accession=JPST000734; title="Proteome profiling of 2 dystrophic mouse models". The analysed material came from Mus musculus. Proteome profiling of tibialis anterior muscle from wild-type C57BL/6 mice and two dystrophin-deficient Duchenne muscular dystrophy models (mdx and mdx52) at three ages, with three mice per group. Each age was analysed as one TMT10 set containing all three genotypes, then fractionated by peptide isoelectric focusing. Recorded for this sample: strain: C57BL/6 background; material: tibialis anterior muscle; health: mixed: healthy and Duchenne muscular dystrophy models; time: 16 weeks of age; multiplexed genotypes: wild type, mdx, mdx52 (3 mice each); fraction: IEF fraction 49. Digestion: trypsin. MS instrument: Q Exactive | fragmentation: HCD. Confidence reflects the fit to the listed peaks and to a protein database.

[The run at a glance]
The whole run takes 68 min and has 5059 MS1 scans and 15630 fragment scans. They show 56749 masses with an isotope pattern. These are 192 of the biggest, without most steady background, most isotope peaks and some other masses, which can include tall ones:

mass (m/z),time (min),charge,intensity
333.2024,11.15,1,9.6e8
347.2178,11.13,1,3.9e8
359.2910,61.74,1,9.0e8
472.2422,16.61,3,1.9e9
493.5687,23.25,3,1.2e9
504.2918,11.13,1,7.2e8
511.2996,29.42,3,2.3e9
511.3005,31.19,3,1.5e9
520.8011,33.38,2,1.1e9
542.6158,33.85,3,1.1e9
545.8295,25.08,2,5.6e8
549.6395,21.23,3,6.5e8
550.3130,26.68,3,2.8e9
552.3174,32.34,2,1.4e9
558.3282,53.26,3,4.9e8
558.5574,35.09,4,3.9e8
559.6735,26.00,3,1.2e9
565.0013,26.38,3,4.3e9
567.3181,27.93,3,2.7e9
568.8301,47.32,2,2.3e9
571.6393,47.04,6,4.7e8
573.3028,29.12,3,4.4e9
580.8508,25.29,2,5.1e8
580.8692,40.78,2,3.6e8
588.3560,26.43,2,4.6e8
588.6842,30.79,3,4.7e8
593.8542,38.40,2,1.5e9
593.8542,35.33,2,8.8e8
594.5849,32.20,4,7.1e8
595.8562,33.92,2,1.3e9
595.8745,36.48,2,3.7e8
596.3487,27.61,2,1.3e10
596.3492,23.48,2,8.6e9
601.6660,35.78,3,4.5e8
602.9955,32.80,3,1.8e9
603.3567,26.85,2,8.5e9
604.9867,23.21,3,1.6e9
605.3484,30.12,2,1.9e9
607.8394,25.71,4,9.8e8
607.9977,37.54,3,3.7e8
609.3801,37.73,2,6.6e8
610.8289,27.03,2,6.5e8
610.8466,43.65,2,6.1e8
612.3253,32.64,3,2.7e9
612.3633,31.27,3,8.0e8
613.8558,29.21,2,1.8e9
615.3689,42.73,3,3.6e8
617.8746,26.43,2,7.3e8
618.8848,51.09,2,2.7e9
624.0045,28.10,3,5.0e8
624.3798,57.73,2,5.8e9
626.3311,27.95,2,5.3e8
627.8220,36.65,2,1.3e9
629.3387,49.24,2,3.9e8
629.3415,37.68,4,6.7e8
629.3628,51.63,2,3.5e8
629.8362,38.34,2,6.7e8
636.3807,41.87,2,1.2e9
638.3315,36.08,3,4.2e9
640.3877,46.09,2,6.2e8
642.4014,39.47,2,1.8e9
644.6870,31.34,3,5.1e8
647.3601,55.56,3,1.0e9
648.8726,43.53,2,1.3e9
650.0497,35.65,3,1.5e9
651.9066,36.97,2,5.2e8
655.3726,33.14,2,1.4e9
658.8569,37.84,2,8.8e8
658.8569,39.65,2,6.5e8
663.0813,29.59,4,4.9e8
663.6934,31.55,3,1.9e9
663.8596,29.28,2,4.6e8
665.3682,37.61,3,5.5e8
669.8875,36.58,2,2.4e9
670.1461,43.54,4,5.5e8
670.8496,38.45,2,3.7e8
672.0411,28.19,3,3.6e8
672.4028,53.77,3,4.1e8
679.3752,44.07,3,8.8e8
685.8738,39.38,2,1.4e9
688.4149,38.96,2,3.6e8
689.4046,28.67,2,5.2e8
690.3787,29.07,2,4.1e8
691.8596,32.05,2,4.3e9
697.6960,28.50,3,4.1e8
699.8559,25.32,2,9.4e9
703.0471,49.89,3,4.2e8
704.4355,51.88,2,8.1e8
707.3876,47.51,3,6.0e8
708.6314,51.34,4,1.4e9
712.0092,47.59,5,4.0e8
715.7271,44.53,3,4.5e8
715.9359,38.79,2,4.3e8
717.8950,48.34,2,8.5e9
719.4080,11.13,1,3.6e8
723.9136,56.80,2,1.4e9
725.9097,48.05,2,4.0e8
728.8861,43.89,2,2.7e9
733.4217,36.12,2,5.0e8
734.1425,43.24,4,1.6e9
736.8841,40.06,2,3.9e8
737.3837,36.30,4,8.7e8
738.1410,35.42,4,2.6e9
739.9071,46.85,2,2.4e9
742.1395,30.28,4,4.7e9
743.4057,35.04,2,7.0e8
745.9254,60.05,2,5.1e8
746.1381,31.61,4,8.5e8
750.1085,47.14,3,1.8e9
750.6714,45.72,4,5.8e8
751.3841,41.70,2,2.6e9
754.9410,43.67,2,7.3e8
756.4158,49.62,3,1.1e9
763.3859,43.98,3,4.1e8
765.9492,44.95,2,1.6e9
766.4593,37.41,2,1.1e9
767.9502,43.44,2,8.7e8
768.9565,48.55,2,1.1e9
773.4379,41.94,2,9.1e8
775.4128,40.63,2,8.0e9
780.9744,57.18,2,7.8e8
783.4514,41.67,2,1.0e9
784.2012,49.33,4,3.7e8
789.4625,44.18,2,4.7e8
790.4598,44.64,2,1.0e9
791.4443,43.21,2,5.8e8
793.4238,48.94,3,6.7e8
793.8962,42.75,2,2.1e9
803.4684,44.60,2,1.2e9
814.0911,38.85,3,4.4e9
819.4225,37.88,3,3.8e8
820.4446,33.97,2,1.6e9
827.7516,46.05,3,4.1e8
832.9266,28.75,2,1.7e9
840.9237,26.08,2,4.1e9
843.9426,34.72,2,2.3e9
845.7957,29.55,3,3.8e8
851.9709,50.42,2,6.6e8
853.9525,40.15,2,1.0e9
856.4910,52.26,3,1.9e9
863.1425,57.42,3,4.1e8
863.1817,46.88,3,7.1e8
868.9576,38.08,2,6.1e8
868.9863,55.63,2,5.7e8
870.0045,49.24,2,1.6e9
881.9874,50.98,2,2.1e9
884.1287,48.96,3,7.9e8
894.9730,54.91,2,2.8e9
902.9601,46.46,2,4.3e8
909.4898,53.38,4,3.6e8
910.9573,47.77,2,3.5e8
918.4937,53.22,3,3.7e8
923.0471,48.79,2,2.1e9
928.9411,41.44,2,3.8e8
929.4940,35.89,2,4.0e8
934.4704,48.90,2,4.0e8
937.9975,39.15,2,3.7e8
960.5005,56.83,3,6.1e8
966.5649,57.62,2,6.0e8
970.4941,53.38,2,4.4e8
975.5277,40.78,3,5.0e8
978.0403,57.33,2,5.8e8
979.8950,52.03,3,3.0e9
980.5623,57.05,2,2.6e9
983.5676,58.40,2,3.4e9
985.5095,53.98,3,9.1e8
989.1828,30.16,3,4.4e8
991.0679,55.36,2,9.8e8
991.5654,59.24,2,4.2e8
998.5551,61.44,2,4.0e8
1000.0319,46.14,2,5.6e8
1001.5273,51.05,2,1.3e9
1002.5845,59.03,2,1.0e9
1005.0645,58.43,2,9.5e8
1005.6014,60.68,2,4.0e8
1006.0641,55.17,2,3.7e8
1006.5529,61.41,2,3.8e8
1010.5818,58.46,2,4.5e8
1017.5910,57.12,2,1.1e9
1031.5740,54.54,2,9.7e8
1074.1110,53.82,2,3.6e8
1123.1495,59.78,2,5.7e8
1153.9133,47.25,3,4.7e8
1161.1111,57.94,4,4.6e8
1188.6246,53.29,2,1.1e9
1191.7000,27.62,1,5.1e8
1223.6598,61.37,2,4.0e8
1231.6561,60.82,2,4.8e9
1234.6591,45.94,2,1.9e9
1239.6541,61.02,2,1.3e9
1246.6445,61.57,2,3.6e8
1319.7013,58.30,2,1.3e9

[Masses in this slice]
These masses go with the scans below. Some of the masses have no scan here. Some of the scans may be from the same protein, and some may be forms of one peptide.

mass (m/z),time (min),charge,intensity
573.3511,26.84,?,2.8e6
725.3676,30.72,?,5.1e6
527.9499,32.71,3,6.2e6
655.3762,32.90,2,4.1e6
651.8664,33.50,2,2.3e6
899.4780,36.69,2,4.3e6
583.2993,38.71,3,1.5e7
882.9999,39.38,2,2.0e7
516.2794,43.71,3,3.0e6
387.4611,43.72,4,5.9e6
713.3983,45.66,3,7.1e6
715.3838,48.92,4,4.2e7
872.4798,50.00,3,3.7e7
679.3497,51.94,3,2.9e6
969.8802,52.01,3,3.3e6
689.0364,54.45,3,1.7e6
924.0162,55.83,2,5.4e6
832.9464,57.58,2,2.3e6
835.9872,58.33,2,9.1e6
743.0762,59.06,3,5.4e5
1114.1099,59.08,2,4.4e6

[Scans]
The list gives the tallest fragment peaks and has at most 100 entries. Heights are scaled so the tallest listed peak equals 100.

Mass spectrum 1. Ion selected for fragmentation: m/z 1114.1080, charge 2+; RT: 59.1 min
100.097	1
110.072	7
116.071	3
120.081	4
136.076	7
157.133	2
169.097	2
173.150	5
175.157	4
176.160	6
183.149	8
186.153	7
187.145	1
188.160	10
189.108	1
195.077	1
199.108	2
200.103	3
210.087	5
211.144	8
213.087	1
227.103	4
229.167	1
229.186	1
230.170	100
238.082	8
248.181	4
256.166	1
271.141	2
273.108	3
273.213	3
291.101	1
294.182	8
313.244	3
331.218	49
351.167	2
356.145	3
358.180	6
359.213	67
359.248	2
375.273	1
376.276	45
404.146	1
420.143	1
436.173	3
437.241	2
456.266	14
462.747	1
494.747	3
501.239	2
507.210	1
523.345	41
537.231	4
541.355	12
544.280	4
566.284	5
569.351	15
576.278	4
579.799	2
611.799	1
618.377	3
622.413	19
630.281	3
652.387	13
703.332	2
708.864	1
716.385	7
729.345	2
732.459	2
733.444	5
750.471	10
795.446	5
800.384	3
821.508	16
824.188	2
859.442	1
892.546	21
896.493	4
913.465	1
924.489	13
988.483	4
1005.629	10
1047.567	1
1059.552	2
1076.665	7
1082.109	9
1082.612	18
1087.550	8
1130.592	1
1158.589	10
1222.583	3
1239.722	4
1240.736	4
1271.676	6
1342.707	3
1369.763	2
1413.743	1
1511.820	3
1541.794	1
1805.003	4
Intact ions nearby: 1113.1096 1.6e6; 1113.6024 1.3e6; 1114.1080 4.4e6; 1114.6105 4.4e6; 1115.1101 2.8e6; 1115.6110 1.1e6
Marked peaks: 120.081 -> immonium F; 136.076 -> immonium Y; 183.149 -> internal PL-CO; 200.103 -> internal AQ; 211.144 -> internal PL; 230.170 -> cleaved tag; 256.166 -> internal AIA; 271.141 -> internal AAQ; 273.108 -> internal E[Methyl]E; 291.101 -> internal M[Oxidation]E[Methyl]; 331.218 -> a(1); 358.180 -> internal PLM[Oxidation]; 359.213 -> b(1); 359.248 -> y(1)-NH3; 376.276 -> y(1); 420.143 -> internal M[Oxidation]E[Methyl]E; 436.173 -> internal E[Methyl]EY; 456.266 -> b(2); 501.239 -> internal PLM[Oxidation]E[Methyl]; 507.210 -> internal E[Methyl]EYA; 523.345 -> y(2); 541.355 -> a(3); 569.351 -> b(3); 622.413 -> y(3); 630.281 -> internal PLM[Oxidation]E[Methyl]E; 652.387 -> b(4)-CH4SO; 716.385 -> b(4); 732.459 -> y(4)-H2O; 733.444 -> y(4)-NH3; 750.471 -> y(4); 795.446 -> b(5)-CH4SO; 821.508 -> y(5); 859.442 -> b(5); 892.546 -> y(6); 924.489 -> b(6)-CH4SO; 988.483 -> b(6); 1005.629 -> y(7); 1076.665 -> y(8); 1082.109 -> parent-CH4SO++; 1082.612 -> parent-CH4SO++ iso1; 1087.550 -> b(7)-CH4SO; 1158.589 -> b(8)-CH4SO; 1222.583 -> b(8); 1239.722 -> y(9); 1271.676 -> b(9)-CH4SO; 1342.707 -> b(10)-CH4SO; 1413.743 -> b(11)-CH4SO; 1511.820 -> y(11); 1805.003 -> y(14)-CH4SO
Putative peptide: [TMT6plex]-EPLM[Oxidation]E[Methyl]EYAIAAQVFK[TMT6plex]
P(correct): 85%
Could also be: anything else (15%)
Source protein: AMP deaminase 1 (Ampd1, Q3V1D3)

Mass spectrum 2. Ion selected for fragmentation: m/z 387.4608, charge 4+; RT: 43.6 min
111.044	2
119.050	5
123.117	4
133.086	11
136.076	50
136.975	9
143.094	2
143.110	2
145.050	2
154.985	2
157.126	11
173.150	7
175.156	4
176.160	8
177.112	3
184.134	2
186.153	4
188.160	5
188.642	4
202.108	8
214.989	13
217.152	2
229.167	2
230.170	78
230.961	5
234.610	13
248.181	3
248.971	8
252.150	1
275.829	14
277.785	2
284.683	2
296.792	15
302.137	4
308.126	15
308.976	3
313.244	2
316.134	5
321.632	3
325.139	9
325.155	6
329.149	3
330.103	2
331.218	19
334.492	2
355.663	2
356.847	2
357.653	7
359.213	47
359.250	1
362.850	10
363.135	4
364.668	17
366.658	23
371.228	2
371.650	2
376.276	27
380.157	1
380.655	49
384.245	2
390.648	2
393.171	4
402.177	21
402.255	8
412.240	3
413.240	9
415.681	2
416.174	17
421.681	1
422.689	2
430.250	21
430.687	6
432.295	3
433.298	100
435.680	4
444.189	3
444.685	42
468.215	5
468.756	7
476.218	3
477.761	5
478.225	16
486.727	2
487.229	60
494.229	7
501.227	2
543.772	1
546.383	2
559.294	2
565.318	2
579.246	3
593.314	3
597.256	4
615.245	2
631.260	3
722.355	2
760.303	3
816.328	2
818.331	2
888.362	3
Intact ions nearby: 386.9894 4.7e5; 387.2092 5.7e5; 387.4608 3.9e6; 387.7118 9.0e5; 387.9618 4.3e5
Marked peaks: 136.076 -> immonium Y; 188.642 -> y(1)++; 217.152 -> y(2)++; 230.170 -> cleaved tag; 331.218 -> a(1); 359.213 -> b(1); 359.250 -> y(1)-NH3; 376.276 -> y(1); 402.255 -> a(2); 412.240 -> b(2)-H2O; 430.250 -> b(2); 433.298 -> y(2); 468.756 -> y(7)-H2O++; 477.761 -> y(7)++; 546.383 -> y(3); 559.294 -> y(8)++; 565.318 -> a(3); 593.314 -> b(3); 760.303 -> b(4); 888.362 -> b(6)
Putative peptide: [TMT6plex]-EAYEAGLIGK[TMT6plex] and a calcium ion in place of two protons (+37.947 Da), position not fixed by the fragments
P(correct): 90%
Could also be: none close
Source protein: NADH dehydrogenase [ubiquinone] flavoprotein 1, mitochondrial (Ndufv1, Q91YT0)

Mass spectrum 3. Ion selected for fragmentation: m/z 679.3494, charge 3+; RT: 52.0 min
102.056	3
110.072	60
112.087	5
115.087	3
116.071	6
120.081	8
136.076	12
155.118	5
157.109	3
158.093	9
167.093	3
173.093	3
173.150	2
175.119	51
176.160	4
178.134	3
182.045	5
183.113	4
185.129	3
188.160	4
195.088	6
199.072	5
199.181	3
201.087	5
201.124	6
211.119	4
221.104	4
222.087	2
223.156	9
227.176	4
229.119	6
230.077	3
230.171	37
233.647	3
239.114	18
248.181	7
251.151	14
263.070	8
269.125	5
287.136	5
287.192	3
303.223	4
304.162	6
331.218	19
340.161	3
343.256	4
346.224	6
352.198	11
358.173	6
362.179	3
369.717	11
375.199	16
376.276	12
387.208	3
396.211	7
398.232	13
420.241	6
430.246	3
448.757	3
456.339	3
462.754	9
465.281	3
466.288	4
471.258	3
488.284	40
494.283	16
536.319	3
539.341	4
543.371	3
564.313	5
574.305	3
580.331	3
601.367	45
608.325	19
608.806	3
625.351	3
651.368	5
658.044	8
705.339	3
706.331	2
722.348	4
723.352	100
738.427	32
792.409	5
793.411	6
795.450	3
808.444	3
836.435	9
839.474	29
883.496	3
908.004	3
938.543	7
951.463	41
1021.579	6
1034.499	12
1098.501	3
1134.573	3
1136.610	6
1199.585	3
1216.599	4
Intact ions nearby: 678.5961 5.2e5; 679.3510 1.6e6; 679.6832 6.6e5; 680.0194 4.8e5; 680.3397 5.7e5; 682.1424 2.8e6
Marked peaks: 102.056 -> immonium E; 110.072 -> immonium H; 112.087 -> immonium R-NH3; 136.076 -> immonium Y; 157.109 -> y(1)-H2O; 158.093 -> y(1)-NH3; 173.093 -> internal AE-CO; 175.119 -> y(1); 183.113 -> internal VT-H2O; 185.129 -> internal LA; 199.181 -> internal LL-CO; 201.087 -> internal AE; 201.124 -> internal VT; 211.119 -> internal TH-CO; 221.104 -> internal TH-H2O; 223.156 -> internal HL-CO; 227.176 -> internal LL; 229.119 -> internal DI; 230.077 -> internal ND; 230.171 -> cleaved tag; 239.114 -> internal TH; 251.151 -> internal HL; 263.070 -> internal DM[Oxidation]; 287.136 -> y(2)-NH3; 303.223 -> a(1); 304.162 -> y(2); 331.218 -> b(1); 352.198 -> internal THL; 358.173 -> y(3)-NH3; 369.717 -> y(6)++; 375.199 -> y(3); 420.241 -> y(7)++; 465.281 -> internal THLL; 466.288 -> a(2); 471.258 -> y(4)-NH3; 488.284 -> y(4); 494.283 -> b(2); 580.331 -> a(3); 601.367 -> y(5); 608.325 -> b(3); 705.339 -> b(4)-H2O; 706.331 -> b(4)-NH3; 723.352 -> b(4); 738.427 -> y(6); 808.444 -> a(5); 836.435 -> b(5); 839.474 -> y(7); 938.543 -> y(8); 951.463 -> b(6); 1021.579 -> y(9)-CH4SO; 1034.499 -> b(7)-CH4SO; 1098.501 -> b(7); 1136.610 -> y(10)-CH4SO
Putative peptide: [TMT6plex]-TYNDIDM[Oxidation]VTHLLAER
P(correct): 99%
Could also be: none close
Source protein: Trafficking protein, kinesin binding 2 (Trak2, Q6P9N8)

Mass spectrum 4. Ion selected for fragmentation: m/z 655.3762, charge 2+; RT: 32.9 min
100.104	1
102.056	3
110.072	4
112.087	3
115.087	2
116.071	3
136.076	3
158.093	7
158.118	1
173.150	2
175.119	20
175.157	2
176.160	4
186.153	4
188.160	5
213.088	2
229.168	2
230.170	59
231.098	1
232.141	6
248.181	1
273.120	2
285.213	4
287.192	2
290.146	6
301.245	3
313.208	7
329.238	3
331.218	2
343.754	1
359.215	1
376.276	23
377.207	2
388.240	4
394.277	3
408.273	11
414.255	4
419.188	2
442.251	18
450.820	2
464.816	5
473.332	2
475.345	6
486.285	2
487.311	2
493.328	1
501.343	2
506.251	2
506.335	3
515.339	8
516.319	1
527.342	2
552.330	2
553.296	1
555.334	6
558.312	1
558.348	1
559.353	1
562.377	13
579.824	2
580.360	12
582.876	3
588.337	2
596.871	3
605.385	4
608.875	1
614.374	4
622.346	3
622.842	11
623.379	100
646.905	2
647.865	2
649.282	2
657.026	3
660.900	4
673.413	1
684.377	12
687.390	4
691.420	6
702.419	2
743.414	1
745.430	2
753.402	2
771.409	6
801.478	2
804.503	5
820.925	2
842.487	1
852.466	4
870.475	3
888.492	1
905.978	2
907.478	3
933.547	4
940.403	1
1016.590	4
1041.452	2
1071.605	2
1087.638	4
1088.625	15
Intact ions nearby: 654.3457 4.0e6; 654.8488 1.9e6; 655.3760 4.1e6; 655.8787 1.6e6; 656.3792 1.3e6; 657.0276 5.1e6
Marked peaks: 102.056 -> immonium E; 230.170 -> cleaved tag; 376.276 -> y(1); 377.207 -> b(1); 442.251 -> b(2)-CH4SO; 475.345 -> y(2); 506.251 -> b(2); 555.334 -> b(3)-CH4SO; 562.377 -> y(3); 623.379 -> parent-CH4SO++; 673.413 -> y(4)-H2O; 684.377 -> b(4)-CH4SO; 691.420 -> y(4); 771.409 -> b(5)-CH4SO; 804.503 -> y(5); 870.475 -> b(6)-CH4SO; 933.547 -> y(6)
Putative peptide: [TMT6plex]-M[Oxidation]ELESVK[TMT6plex]
P(correct): 90%
Could also be: none close
Source protein: Nuclear distribution protein nudE homolog 1 (Nde1, Q9CZA6)

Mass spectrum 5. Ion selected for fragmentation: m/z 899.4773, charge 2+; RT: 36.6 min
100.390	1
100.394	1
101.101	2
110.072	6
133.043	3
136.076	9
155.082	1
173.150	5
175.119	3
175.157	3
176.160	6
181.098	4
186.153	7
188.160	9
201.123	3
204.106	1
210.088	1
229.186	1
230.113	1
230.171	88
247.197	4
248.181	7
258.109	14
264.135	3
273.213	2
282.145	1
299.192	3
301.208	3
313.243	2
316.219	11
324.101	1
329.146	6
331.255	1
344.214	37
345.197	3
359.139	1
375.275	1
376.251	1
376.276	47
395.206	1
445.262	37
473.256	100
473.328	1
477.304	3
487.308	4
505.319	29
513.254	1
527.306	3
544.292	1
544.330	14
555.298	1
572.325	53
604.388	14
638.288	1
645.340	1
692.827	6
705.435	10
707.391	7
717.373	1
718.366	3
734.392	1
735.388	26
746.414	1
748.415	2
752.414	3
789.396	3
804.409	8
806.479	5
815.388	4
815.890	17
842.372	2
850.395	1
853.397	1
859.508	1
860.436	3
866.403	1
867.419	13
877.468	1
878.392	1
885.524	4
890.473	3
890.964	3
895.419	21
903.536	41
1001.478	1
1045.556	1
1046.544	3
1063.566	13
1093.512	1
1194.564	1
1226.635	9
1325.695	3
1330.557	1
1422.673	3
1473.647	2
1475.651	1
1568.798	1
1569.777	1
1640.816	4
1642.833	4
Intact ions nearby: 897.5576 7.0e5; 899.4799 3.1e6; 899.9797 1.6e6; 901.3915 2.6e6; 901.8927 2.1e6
Marked peaks: 133.043 -> immonium C(cam); 136.076 -> immonium Y; 201.123 -> internal TV; 230.171 -> cleaved tag; 316.219 -> a(1); 324.101 -> internal YC[Carbamidomethyl]; 344.214 -> b(1); 359.139 -> internal C[Carbamidomethyl]PT; 376.276 -> y(1); 445.262 -> a(2); 473.256 -> b(2); 487.308 -> y(2)-H2O; 505.319 -> y(2); 544.330 -> a(3); 555.298 -> b(3)-NH3; 572.325 -> b(3); 604.388 -> y(3); 705.435 -> y(4); 707.391 -> a(4); 717.373 -> b(4)-H2O; 718.366 -> b(4)-NH3; 735.388 -> b(4); 806.479 -> y(5); 867.419 -> a(5); 878.392 -> b(5)-NH3; 885.524 -> y(6)-H2O; 890.473 -> parent-H2O++; 890.964 -> parent-NH3++; 895.419 -> b(5); 903.536 -> y(6); 1045.556 -> y(7)-H2O; 1046.544 -> y(7)-NH3; 1063.566 -> y(7); 1093.512 -> b(7); 1194.564 -> b(8); 1226.635 -> y(8); 1325.695 -> y(9); 1422.673 -> b(10)
Putative peptide: [TMT6plex]-NEVYC[Carbamidomethyl]PTTVEK[TMT6plex]
P(correct): 99%
Could also be: none close
Source protein: Isoform 3 of Titin (Ttn, A2ASS6-3)

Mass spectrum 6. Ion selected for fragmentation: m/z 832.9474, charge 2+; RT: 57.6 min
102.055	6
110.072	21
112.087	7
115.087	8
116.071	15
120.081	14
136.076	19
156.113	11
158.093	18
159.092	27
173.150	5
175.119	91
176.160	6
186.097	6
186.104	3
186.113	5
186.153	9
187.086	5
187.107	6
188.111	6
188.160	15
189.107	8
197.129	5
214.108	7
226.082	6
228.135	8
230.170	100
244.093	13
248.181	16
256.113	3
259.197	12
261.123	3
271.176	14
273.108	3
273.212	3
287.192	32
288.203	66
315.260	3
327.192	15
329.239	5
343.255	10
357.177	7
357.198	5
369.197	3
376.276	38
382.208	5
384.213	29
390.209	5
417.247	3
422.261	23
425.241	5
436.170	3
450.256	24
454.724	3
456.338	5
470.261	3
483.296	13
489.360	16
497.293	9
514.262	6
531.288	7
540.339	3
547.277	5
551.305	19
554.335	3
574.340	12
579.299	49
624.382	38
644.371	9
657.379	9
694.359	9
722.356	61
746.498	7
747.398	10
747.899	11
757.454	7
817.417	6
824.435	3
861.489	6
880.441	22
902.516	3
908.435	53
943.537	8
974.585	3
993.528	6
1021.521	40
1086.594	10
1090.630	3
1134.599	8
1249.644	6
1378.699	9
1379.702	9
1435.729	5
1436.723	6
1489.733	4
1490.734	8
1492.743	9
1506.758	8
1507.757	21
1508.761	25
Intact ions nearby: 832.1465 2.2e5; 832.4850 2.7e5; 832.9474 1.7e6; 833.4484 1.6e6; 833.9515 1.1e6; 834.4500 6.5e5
Marked peaks: 102.055 -> immonium E; 112.087 -> immonium R-NH3; 136.076 -> immonium Y; 158.093 -> y(1)-NH3; 159.092 -> immonium W; 175.119 -> y(1); 226.082 -> internal NE-H2O; 228.135 -> internal LN; 230.170 -> cleaved tag; 244.093 -> internal NE; 259.197 -> a(1); 271.176 -> y(2)-NH3; 273.108 -> internal EE[Methyl]; 287.192 -> b(1); 288.203 -> y(2); 357.177 -> internal LNE; 417.247 -> y(3); 422.261 -> a(2); 436.170 -> internal YEE[Methyl]; 450.256 -> b(2); 470.261 -> internal LLNE; 514.262 -> y(4)-NH3; 531.288 -> y(4); 551.305 -> a(3); 579.299 -> b(3); 644.371 -> y(5); 694.359 -> a(4); 722.356 -> b(4); 757.454 -> y(6); 824.435 -> parent-NH3++; 880.441 -> a(5); 908.435 -> b(5); 943.537 -> y(7); 993.528 -> a(6); 1021.521 -> b(6); 1086.594 -> y(8); 1134.599 -> b(7); 1378.699 -> y(10); 1379.702 -> y(10) iso1
Putative peptide: [TMT6plex]-GYEE[Methyl]WLLNEIR
P(correct): 90%
Could also be: none close
Source protein: Alpha-actinin-2 (Actn2, Q9JI91) (or a close relative)

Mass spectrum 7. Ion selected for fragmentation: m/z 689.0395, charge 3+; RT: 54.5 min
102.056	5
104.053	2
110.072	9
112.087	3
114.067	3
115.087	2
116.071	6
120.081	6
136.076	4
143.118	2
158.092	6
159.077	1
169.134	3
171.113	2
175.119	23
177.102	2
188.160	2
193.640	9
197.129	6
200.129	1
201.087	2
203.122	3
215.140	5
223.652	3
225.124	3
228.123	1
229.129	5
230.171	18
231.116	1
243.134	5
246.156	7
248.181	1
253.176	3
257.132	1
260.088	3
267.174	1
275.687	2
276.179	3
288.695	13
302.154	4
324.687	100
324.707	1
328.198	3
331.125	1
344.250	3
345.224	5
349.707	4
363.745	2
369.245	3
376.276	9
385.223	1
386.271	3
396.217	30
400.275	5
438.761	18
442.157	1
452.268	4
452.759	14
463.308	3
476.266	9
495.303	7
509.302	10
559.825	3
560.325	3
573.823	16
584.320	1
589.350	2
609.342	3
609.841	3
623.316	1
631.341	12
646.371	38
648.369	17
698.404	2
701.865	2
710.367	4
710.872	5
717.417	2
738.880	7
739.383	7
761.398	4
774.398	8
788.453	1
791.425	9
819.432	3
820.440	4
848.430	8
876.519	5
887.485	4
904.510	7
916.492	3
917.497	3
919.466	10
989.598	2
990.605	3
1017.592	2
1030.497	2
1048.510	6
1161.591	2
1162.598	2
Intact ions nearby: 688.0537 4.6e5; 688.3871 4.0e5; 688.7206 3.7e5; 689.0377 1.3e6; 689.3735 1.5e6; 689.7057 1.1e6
Marked peaks: 102.056 -> immonium E; 104.053 -> immonium M; 112.087 -> immonium R-NH3; 120.081 -> immonium F; 143.118 -> internal GI-CO; 158.092 -> y(1)-NH3; 159.077 -> internal AS; 171.113 -> internal GI; 175.119 -> y(1); 193.640 -> b(1)++; 201.087 -> internal EA; 203.122 -> internal MV-CO; 215.140 -> internal LE-CO; 225.124 -> internal LE-H2O; 229.129 -> y(2)-NH3; 230.171 -> cleaved tag; 231.116 -> internal MV; 243.134 -> internal LE; 246.156 -> y(2); 260.088 -> internal SDG; 267.174 -> b(2)++; 302.154 -> internal GIM; 324.687 -> b(3)++; 328.198 -> y(3)-NH3; 331.125 -> internal ASDG; 345.224 -> y(3); 386.271 -> b(1); 396.217 -> b(4)++; 452.759 -> b(5)++; 476.266 -> y(4); 509.302 -> b(6)++; 573.823 -> b(7)++; 589.350 -> y(5); 609.342 -> b(8)++; 609.841 -> b(8)++ iso1; 631.341 -> b(3)-NH3; 646.371 -> y(6); 648.369 -> b(3); 710.367 -> b(10)++; 710.872 -> b(10)++ iso1; 738.880 -> b(11)++; 739.383 -> b(11)++ iso1; 761.398 -> y(7); 774.398 -> b(4)-NH3; 791.425 -> b(4); 848.430 -> y(8); 876.519 -> a(5); 887.485 -> b(5)-NH3; 904.510 -> b(5); 919.466 -> y(9); 989.598 -> a(6); 990.605 -> a(6) iso1; 1017.592 -> b(6); 1030.497 -> y(10)-H2O; 1048.510 -> y(10); 1161.591 -> y(11); 1162.598 -> y(11) iso1
Putative peptide: [TMT6plex]-RFDE[Methyl]ILEASDGIMVAR
P(correct): 90%
Could also be: none close
Source protein: Pyruvate kinase PKM (Pkm, P52480)

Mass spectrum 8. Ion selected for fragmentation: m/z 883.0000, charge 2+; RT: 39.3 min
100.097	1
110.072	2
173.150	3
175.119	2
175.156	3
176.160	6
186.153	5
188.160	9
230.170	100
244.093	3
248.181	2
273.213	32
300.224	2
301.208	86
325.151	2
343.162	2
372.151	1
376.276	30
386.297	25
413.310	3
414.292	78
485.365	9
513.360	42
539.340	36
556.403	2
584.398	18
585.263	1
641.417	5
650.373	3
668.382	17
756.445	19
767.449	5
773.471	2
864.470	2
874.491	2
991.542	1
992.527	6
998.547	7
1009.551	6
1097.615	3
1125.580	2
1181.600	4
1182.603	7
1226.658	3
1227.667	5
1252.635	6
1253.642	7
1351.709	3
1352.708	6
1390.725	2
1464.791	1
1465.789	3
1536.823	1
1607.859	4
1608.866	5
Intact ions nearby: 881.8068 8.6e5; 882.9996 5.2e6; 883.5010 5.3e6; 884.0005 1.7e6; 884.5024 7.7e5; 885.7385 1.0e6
Marked peaks: 230.170 -> cleaved tag; 244.093 -> internal DQ; 273.213 -> a(1); 301.208 -> b(1); 325.151 -> internal NVE-H2O; 343.162 -> internal NVE; 372.151 -> internal AGDQ; 376.276 -> y(1); 386.297 -> a(2); 414.292 -> b(2); 485.365 -> a(3); 513.360 -> b(3); 539.340 -> y(2); 556.403 -> a(4); 584.398 -> b(4); 641.417 -> b(5); 650.373 -> y(3)-H2O; 668.382 -> y(3); 756.445 -> b(6); 767.449 -> y(4); 864.470 -> y(5)-NH3; 874.491 -> parent-NH3++; 991.542 -> y(6)-H2O; 992.527 -> y(6)-NH3; 998.547 -> b(8); 1009.551 -> y(6); 1097.615 -> b(9); 1181.600 -> y(8); 1226.658 -> b(10); 1252.635 -> y(9); 1253.642 -> y(9) iso1; 1351.709 -> y(10); 1464.791 -> y(11)
Putative peptide: [TMT6plex]-AIVAGDQNVEYK[TMT6plex]
P(correct): 99%
Could also be: none close
Source protein: Four and a half LIM domains protein 1 (Fhl1, P97447)

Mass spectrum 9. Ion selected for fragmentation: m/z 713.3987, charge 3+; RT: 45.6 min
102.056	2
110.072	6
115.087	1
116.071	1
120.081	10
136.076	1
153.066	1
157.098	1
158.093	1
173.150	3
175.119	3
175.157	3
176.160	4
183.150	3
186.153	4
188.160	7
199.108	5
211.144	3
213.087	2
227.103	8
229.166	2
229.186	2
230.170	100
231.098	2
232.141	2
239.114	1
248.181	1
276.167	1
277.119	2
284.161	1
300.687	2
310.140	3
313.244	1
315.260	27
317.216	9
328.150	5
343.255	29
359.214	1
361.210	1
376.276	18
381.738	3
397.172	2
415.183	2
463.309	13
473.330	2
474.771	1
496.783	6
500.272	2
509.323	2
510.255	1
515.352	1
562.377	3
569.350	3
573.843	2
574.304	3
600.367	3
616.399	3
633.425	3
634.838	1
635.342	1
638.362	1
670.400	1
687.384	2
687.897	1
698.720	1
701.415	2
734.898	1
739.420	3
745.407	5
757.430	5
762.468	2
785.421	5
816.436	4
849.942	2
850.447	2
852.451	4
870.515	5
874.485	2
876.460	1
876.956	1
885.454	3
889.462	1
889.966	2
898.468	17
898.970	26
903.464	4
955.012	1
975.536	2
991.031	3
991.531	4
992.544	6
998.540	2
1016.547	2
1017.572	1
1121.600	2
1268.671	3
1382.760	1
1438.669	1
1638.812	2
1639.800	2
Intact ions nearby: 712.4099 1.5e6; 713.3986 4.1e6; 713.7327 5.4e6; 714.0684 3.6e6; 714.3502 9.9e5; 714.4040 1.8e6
Marked peaks: 102.056 -> immonium E; 120.081 -> immonium F; 230.170 -> cleaved tag; 310.140 -> internal PET-H2O; 315.260 -> a(1); 317.216 -> y(3)++; 328.150 -> internal PET; 343.255 -> b(1); 376.276 -> y(1); 381.738 -> y(4)++; 415.183 -> internal PETS; 496.783 -> y(6)++; 515.352 -> y(2)-NH3; 569.350 -> b(3); 616.399 -> y(3)-NH3; 633.425 -> y(3); 634.838 -> y(8)++; 635.342 -> y(8)++ iso1; 670.400 -> b(4); 734.898 -> y(10)++; 739.420 -> b(5)-H2O; 757.430 -> b(5); 762.468 -> y(4); 785.421 -> y(11)++; 849.942 -> y(12)++; 850.447 -> y(12)++ iso1; 870.515 -> b(6); 874.485 -> y(5)-NH3; 889.462 -> y(13)-H2O++; 889.966 -> y(13)-H2O++ iso1; 898.468 -> y(13)++; 898.970 -> y(13)++ iso1; 975.536 -> y(6)-NH3; 1121.600 -> y(7); 1268.671 -> y(8)
Putative peptide: [TMT6plex]-LPETSLFETEETRK[TMT6plex]
P(correct): 99%
Could also be: none close
Source protein: Lysine--tRNA ligase (Kars1, Q99MN1)

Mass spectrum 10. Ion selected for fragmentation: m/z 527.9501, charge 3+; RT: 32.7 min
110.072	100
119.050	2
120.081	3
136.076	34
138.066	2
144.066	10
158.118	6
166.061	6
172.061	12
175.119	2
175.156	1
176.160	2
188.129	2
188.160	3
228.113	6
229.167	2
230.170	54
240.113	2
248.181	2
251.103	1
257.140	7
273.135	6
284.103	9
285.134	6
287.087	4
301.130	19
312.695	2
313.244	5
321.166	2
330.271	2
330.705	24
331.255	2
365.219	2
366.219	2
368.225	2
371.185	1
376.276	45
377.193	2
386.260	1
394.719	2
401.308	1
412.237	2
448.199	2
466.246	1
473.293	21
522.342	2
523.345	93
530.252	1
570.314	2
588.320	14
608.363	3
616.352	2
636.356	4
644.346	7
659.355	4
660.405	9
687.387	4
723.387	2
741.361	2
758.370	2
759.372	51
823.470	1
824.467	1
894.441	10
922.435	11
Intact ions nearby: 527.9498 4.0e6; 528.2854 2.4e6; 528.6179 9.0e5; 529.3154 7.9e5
Marked peaks: 110.072 -> immonium H; 120.081 -> immonium F; 136.076 -> immonium Y; 230.170 -> cleaved tag; 257.140 -> internal HF-CO; 273.135 -> internal YH-CO; 285.134 -> internal HF; 301.130 -> internal YH; 330.705 -> y(3)++; 371.185 -> b(4)-H2O++; 376.276 -> y(1); 412.237 -> y(4)++; 448.199 -> internal YHF; 523.345 -> y(2); 530.252 -> b(6)++; 616.352 -> a(3); 644.346 -> b(3); 660.405 -> y(3); 741.361 -> b(4)-H2O; 759.372 -> b(4); 823.470 -> y(4); 824.467 -> y(4) iso1; 894.441 -> a(5); 922.435 -> b(5)
Putative peptide: [TMT6plex]-ADK[Succinyl]DYHFK[TMT6plex]
P(correct): 90%
Could also be: none close
Source protein: Nucleophosmin (Npm1, Q61937)

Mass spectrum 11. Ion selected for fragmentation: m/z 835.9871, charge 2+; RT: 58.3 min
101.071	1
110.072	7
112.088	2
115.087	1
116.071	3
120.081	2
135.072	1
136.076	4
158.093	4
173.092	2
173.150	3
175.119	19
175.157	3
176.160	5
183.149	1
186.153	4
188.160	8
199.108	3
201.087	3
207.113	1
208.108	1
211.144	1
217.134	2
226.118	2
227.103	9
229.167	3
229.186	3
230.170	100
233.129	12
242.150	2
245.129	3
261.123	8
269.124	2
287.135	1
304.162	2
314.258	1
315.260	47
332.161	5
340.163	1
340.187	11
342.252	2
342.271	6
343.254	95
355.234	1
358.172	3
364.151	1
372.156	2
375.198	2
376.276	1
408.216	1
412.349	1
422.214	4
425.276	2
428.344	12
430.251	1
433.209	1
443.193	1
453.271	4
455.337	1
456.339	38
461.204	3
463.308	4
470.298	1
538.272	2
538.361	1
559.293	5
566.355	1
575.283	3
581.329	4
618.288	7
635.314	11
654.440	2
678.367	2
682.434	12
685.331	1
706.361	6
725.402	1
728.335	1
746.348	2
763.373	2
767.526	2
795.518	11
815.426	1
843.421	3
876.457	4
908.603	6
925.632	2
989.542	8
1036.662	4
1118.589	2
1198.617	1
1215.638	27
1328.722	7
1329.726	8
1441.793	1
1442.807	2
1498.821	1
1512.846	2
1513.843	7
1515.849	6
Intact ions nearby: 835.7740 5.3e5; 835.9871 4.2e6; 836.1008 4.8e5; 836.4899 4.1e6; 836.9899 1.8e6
Marked peaks: 101.071 -> immonium Q; 112.088 -> immonium R-NH3; 136.076 -> immonium Y; 158.093 -> y(1)-NH3; 173.092 -> internal AE-CO; 175.119 -> y(1); 183.149 -> internal LP-CO; 199.108 -> internal PE-CO; 201.087 -> internal AE; 211.144 -> internal LP; 226.118 -> internal QP; 227.103 -> internal PE; 230.170 -> cleaved tag; 233.129 -> internal PY-CO; 242.150 -> internal LQ; 261.123 -> internal PY; 287.135 -> y(2)-NH3; 304.162 -> y(2); 315.260 -> a(1); 332.161 -> internal PYA; 340.187 -> internal LPE; 343.254 -> b(1); 355.234 -> internal LLQ; 358.172 -> y(3)-NH3; 364.151 -> internal YAE; 375.198 -> y(3); 428.344 -> a(2); 453.271 -> internal LPEL; 456.339 -> b(2); 461.204 -> internal PYAE; 581.329 -> internal PELLQ; 618.288 -> y(5)-NH3; 635.314 -> y(5); 654.440 -> a(4); 682.434 -> b(4); 746.348 -> y(6)-NH3; 763.373 -> y(6); 767.526 -> a(5); 795.518 -> b(5); 876.457 -> y(7); 908.603 -> b(6); 989.542 -> y(8); 1036.662 -> b(7); 1118.589 -> y(9); 1198.617 -> y(10)-NH3; 1215.638 -> y(10); 1328.722 -> y(11); 1329.726 -> y(11) iso1
Putative peptide: [TMT6plex]-LLPELLQPYAER
P(correct): 99%
Could also be: none close
Source protein: Bifunctional coenzyme A synthase (Coasy, Q9DBL7)

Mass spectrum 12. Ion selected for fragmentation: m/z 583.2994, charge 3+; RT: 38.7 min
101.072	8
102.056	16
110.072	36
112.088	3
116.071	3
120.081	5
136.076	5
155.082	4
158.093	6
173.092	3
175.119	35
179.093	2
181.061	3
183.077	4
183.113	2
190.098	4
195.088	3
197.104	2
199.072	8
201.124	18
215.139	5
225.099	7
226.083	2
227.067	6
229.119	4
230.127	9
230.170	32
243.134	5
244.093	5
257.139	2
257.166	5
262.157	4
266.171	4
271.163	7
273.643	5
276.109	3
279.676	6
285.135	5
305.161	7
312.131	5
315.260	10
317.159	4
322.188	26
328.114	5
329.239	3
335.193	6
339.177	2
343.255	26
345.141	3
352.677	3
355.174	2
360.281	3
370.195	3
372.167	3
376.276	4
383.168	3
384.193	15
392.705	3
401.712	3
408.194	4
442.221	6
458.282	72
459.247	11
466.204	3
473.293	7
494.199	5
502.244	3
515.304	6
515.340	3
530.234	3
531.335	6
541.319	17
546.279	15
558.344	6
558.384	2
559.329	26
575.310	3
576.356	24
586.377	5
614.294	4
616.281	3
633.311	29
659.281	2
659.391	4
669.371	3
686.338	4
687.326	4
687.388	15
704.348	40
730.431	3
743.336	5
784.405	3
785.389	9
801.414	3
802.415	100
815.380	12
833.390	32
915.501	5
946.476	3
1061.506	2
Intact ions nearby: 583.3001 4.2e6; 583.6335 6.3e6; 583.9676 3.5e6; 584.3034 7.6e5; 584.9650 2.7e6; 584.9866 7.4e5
Marked peaks: 101.072 -> immonium Q; 102.056 -> immonium E; 110.072 -> immonium H; 112.088 -> immonium R-NH3; 120.081 -> immonium F; 158.093 -> y(1)-NH3; 175.119 -> y(1); 197.104 -> internal SH-CO; 201.124 -> internal DI-CO; 215.139 -> internal IE-CO; 225.099 -> internal SH; 229.119 -> internal DI; 230.127 -> y(3)++; 230.170 -> cleaved tag; 243.134 -> internal IE; 244.093 -> internal QD; 257.139 -> internal HF-CO; 273.643 -> y(4)++; 285.135 -> internal HF; 305.161 -> y(2)-NH3; 312.131 -> internal SSH; 315.260 -> a(1); 317.159 -> y(5)++; 322.188 -> y(2); 343.255 -> b(1); 345.141 -> internal DTQ; 352.677 -> y(6)++; 372.167 -> internal SHF; 383.168 -> internal ASSH; 408.194 -> y(7)-H2O++; 442.221 -> y(3)-NH3; 458.282 -> b(2); 459.247 -> y(3); 531.335 -> a(3); 541.319 -> b(3)-H2O; 546.279 -> y(4); 559.329 -> b(3); 616.281 -> y(5)-NH3; 633.311 -> y(5); 659.391 -> a(4); 686.338 -> y(6)-H2O; 687.326 -> y(6)-NH3; 687.388 -> b(4); 704.348 -> y(6); 784.405 -> b(5)-H2O; 785.389 -> b(5)-NH3; 802.415 -> b(5); 815.380 -> y(7)-H2O; 833.390 -> y(7); 915.501 -> b(6); 946.476 -> y(8); 1061.506 -> y(9)
Putative peptide: [TMT6plex]-IDTQDIEASSHFR
P(correct): 99%
Could also be: none close
Source protein: Complement C5 (C5, P06684)

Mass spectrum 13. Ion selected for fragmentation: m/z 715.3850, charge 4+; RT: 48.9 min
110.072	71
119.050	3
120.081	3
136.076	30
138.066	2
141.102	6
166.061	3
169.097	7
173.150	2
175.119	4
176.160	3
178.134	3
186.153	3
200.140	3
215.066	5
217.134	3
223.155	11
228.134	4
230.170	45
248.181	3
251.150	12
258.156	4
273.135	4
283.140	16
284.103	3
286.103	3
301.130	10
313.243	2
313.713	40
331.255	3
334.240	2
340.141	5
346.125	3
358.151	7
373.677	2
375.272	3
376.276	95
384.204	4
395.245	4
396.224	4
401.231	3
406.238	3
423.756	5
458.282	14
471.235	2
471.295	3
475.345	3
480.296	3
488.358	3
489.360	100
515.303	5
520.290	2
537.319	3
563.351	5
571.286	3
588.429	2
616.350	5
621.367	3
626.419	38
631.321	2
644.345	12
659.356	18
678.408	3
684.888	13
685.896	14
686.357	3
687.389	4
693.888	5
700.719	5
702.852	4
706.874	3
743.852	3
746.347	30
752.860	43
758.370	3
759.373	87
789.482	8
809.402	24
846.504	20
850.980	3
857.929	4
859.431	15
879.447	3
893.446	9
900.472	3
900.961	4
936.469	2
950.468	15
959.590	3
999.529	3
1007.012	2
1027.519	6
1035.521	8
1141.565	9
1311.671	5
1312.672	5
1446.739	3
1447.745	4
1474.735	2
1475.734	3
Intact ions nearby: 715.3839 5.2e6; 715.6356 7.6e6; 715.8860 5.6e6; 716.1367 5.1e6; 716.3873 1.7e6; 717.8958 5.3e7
Marked peaks: 110.072 -> immonium H; 120.081 -> immonium F; 136.076 -> immonium Y; 141.102 -> internal PA-CO; 169.097 -> internal PA; 200.140 -> internal NL-CO; 223.155 -> internal HL-CO; 228.134 -> internal NL; 230.170 -> cleaved tag; 251.150 -> internal HL; 258.156 -> b(2)++; 273.135 -> internal YH-CO; 283.140 -> internal PAN; 301.130 -> internal YH; 313.713 -> y(3)++; 346.125 -> internal TED; 358.151 -> internal GYH; 376.276 -> y(1); 395.245 -> y(4)++; 396.224 -> internal LPAN; 401.231 -> internal PFR; 423.756 -> y(5)++; 458.282 -> b(1); 471.235 -> internal LGYH; 480.296 -> y(6)++; 489.360 -> y(2); 515.303 -> b(2); 537.319 -> y(7)++; 616.350 -> a(3); 621.367 -> y(9)++; 626.419 -> y(3); 631.321 -> internal PFRTE; 644.345 -> b(3); 700.719 -> y(16)+++; 743.852 -> b(10)-H2O++; 746.347 -> internal PFRTED; 752.860 -> b(10)++; 759.373 -> b(4); 789.482 -> y(4); 809.402 -> b(11)++; 846.504 -> y(5); 857.929 -> b(12)++; 893.446 -> b(13)++; 950.468 -> b(14)++; 959.590 -> y(6); 1007.012 -> b(15)++; 1035.521 -> b(16)++
Putative peptide: [TMT6plex]-K[Succinyl]GEDPFRTEDLPANLGYHLK[TMT6plex]
P(correct): 90%
Could also be: none close
Source protein: AMP deaminase 1 (Ampd1, Q3V1D3)

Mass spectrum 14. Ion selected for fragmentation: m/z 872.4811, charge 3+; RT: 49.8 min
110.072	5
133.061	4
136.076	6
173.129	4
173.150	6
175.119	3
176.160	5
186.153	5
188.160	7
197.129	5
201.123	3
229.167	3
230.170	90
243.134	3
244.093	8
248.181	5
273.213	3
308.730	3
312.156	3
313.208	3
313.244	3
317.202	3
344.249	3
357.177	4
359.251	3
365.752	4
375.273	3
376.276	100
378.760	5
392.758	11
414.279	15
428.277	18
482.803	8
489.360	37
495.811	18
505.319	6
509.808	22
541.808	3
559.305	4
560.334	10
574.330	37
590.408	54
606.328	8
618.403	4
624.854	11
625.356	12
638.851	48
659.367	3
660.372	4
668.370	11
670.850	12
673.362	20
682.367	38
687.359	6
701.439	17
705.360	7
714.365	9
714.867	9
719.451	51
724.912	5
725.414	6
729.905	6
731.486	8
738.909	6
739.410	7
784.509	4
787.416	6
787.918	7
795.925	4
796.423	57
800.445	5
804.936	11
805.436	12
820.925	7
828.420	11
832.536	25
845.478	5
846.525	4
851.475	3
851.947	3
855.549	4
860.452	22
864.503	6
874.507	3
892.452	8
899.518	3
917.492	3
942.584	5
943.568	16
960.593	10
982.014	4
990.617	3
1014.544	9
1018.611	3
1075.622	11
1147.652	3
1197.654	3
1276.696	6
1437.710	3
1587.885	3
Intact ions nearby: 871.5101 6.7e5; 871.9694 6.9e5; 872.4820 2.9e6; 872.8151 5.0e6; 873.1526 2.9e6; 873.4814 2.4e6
Marked peaks: 136.076 -> immonium Y; 230.170 -> cleaved tag; 357.177 -> internal LDQ; 359.251 -> y(1)-NH3; 376.276 -> y(1); 489.360 -> y(2); 541.808 -> b(5)++; 590.408 -> y(3); 606.328 -> b(6)++; 670.850 -> b(7)++; 701.439 -> y(4)-H2O; 705.360 -> b(8)-H2O++; 714.365 -> b(8)++; 714.867 -> b(8)++ iso1; 719.451 -> y(4); 784.509 -> b(3)-CH4SO; 828.420 -> b(10)++; 832.536 -> y(5); 855.549 -> b(4)-CH4SO; 892.452 -> b(11)++; 942.584 -> y(6)-H2O; 943.568 -> y(6)-NH3; 960.593 -> y(6); 1018.611 -> b(5)-CH4SO; 1075.622 -> y(7); 1147.652 -> b(6)-CH4SO; 1276.696 -> b(7)-CH4SO
Putative peptide: [TMT6plex]-M[Oxidation]K[TMT6plex]NAYEESLDQLETLK[TMT6plex]
P(correct): 99%
Could also be: none close
Source protein: Myosin-2 (Myh2, G3UW82)

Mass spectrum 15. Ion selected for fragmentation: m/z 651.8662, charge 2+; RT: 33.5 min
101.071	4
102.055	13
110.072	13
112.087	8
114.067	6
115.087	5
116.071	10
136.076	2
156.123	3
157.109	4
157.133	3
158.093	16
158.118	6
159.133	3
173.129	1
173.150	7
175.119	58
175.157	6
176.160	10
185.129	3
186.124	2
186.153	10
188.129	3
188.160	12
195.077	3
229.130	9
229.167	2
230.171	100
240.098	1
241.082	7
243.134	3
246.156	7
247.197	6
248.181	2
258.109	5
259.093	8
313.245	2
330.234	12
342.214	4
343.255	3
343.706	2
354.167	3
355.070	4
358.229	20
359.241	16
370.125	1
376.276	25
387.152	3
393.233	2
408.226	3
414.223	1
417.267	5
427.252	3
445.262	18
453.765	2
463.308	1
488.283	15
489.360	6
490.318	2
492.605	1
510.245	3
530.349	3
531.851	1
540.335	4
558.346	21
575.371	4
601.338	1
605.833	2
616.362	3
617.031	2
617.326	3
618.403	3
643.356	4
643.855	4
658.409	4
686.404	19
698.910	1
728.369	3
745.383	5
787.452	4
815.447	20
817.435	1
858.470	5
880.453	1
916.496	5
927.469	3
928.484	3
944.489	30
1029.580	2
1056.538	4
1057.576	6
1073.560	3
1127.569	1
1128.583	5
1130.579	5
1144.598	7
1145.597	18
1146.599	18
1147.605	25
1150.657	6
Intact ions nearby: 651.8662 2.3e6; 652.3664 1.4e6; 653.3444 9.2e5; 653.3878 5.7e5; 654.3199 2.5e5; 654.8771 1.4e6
Marked peaks: 101.071 -> immonium Q; 102.055 -> immonium E; 112.087 -> immonium R-NH3; 157.109 -> y(1)-H2O; 157.133 -> internal LA-CO; 158.093 -> y(1)-NH3; 175.119 -> y(1); 185.129 -> internal LA; 229.130 -> y(2)-NH3; 230.171 -> cleaved tag; 240.098 -> internal QE-H2O; 241.082 -> internal EE-H2O; 243.134 -> internal EL; 246.156 -> y(2); 258.109 -> internal QE; 259.093 -> internal EE; 330.234 -> a(1); 342.214 -> y(3)-NH3; 358.229 -> b(1); 359.241 -> y(3); 387.152 -> internal QEE; 417.267 -> a(2); 427.252 -> b(2)-H2O; 445.262 -> b(2); 488.283 -> y(4); 530.349 -> a(3); 540.335 -> b(3)-H2O; 558.346 -> b(3); 617.326 -> y(5); 643.356 -> parent-NH3++; 643.855 -> parent-NH3++ iso1; 658.409 -> a(4); 686.404 -> b(4); 745.383 -> y(6); 787.452 -> a(5); 815.447 -> b(5); 858.470 -> y(7); 916.496 -> a(6); 927.469 -> b(6)-NH3; 944.489 -> b(6); 1029.580 -> a(7); 1057.576 -> b(7)
Putative peptide: [TMT6plex]-QSLQEELAR
P(correct): 99%
Could also be: none close
Source protein: Alpha-actinin-2 (Actn2, Q9JI91)

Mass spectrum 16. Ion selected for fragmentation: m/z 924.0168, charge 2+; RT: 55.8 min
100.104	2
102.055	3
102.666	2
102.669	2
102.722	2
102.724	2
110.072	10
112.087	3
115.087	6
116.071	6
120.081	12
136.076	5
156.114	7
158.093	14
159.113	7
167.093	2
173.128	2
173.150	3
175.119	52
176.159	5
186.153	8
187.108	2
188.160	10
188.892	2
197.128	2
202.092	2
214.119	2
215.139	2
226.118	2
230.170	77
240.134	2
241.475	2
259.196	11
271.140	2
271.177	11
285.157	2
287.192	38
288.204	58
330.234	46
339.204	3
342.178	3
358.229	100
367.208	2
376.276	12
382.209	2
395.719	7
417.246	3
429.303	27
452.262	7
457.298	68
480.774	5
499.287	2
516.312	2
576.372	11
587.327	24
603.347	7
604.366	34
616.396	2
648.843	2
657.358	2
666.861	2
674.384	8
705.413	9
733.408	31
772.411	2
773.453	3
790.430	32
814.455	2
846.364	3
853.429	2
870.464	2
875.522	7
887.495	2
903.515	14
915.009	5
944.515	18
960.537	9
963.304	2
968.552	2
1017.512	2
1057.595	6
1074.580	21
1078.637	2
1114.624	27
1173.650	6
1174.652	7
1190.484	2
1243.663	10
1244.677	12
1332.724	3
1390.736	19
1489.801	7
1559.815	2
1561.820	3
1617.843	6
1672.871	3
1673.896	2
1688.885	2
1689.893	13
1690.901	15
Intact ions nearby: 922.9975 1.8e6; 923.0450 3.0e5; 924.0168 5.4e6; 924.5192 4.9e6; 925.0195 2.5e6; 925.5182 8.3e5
Marked peaks: 102.055 -> immonium E; 112.087 -> immonium R-NH3; 120.081 -> immonium F; 158.093 -> y(1)-NH3; 159.113 -> internal SV-CO; 175.119 -> y(1); 187.108 -> internal SV; 214.119 -> internal NV; 230.170 -> cleaved tag; 259.196 -> a(1); 271.140 -> internal GNV; 271.177 -> y(2)-NH3; 285.157 -> internal LGN; 287.192 -> b(1); 288.204 -> y(2); 330.234 -> a(2); 342.178 -> internal GLGN; 358.229 -> b(2); 417.246 -> y(3); 429.303 -> a(3); 457.298 -> b(3); 499.287 -> y(4)-NH3; 516.312 -> y(4); 576.372 -> a(4); 603.347 -> y(5); 604.366 -> b(4); 657.358 -> y(6)-NH3; 674.384 -> y(6); 705.413 -> a(5); 733.408 -> b(5); 773.453 -> y(7); 790.430 -> b(6); 870.464 -> y(8)-NH3; 875.522 -> a(7); 887.495 -> y(8); 903.515 -> b(7); 915.009 -> parent-H2O++; 944.515 -> y(9); 960.537 -> b(8); 1057.595 -> y(10); 1074.580 -> b(9); 1114.624 -> y(11); 1173.650 -> b(10); 1174.652 -> b(10) iso1; 1243.663 -> y(12); 1244.677 -> b(11); 1390.736 -> y(13); 1489.801 -> y(14); 1559.815 -> b(14)
Putative peptide: [TMT6plex]-GAVFEGLGNVASVELR
P(correct): 99%
Could also be: none close
Source protein: Protein Njmu-R1 (Q9CYI0)

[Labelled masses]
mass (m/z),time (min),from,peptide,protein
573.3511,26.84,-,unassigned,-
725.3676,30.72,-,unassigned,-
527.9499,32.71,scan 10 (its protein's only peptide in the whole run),[TMT6plex]-ADK[Succinyl]DYHFK[TMT6plex],Npm1 (rests on one peptide)
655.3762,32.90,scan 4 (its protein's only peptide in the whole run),[TMT6plex]-M[Oxidation]ELESVK[TMT6plex],Nde1 (rests on one peptide)
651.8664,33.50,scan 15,[TMT6plex]-QSLQEELAR,Actn2
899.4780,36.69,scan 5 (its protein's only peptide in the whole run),[TMT6plex]-NEVYC[Carbamidomethyl]PTTVEK[TMT6plex],Ttn (rests on one peptide)
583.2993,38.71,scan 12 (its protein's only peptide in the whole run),[TMT6plex]-IDTQDIEASSHFR,C5 (rests on one peptide)
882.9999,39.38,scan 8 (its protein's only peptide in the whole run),[TMT6plex]-AIVAGDQNVEYK[TMT6plex],Fhl1 (rests on one peptide)
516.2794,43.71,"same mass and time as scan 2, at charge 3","[TMT6plex]-EAYEAGLIGK[TMT6plex] plus a calcium ion in place of two protons (+37.947 Da), site not determined",Ndufv1
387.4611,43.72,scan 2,"[TMT6plex]-EAYEAGLIGK[TMT6plex], carrying a calcium ion in place of two protons (+37.947 Da) at an undetermined site",Ndufv1
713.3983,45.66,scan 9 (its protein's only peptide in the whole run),[TMT6plex]-LPETSLFETEETRK[TMT6plex],Kars1 (rests on one peptide)
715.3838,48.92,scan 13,[TMT6plex]-K[Succinyl]GEDPFRTEDLPANLGYHLK[TMT6plex],Ampd1
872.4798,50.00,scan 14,[TMT6plex]-M[Oxidation]K[TMT6plex]NAYEESLDQLETLK[TMT6plex],Myh2
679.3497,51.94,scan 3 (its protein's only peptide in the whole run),[TMT6plex]-TYNDIDM[Oxidation]VTHLLAER,Trak2 (rests on one peptide)
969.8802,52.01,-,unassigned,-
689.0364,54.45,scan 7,[TMT6plex]-RFDE[Methyl]ILEASDGIMVAR,Pkm
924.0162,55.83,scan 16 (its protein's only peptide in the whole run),[TMT6plex]-GAVFEGLGNVASVELR,Protein Njmu-R1 (Q9CYI0) (rests on one peptide)
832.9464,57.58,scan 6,[TMT6plex]-GYEE[Methyl]WLLNEIR,Actn2 (or a close relative)
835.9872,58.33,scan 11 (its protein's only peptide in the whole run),[TMT6plex]-LLPELLQPYAER,Coasy (rests on one peptide)
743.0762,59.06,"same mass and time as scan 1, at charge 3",[TMT6plex]-EPLM[Oxidation]E[Methyl]EYAIAAQVFK[TMT6plex],Ampd1
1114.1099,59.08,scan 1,[TMT6plex]-EPLM[Oxidation]E[Methyl]EYAIAAQVFK[TMT6plex],Ampd1

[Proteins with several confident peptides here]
- Scans 1 and 13: 2 peptides of AMP deaminase 1 (Ampd1, Q3V1D3). These scans cover residues 188-207 and 657-671 of its 745 residues.
- Scans 6 and 15: 2 peptides of Alpha-actinin-2 (Actn2, Q9JI91). These scans cover residues 384-394 and 623-631 of its 894 residues. 1 of the peptides could also come from a close relative.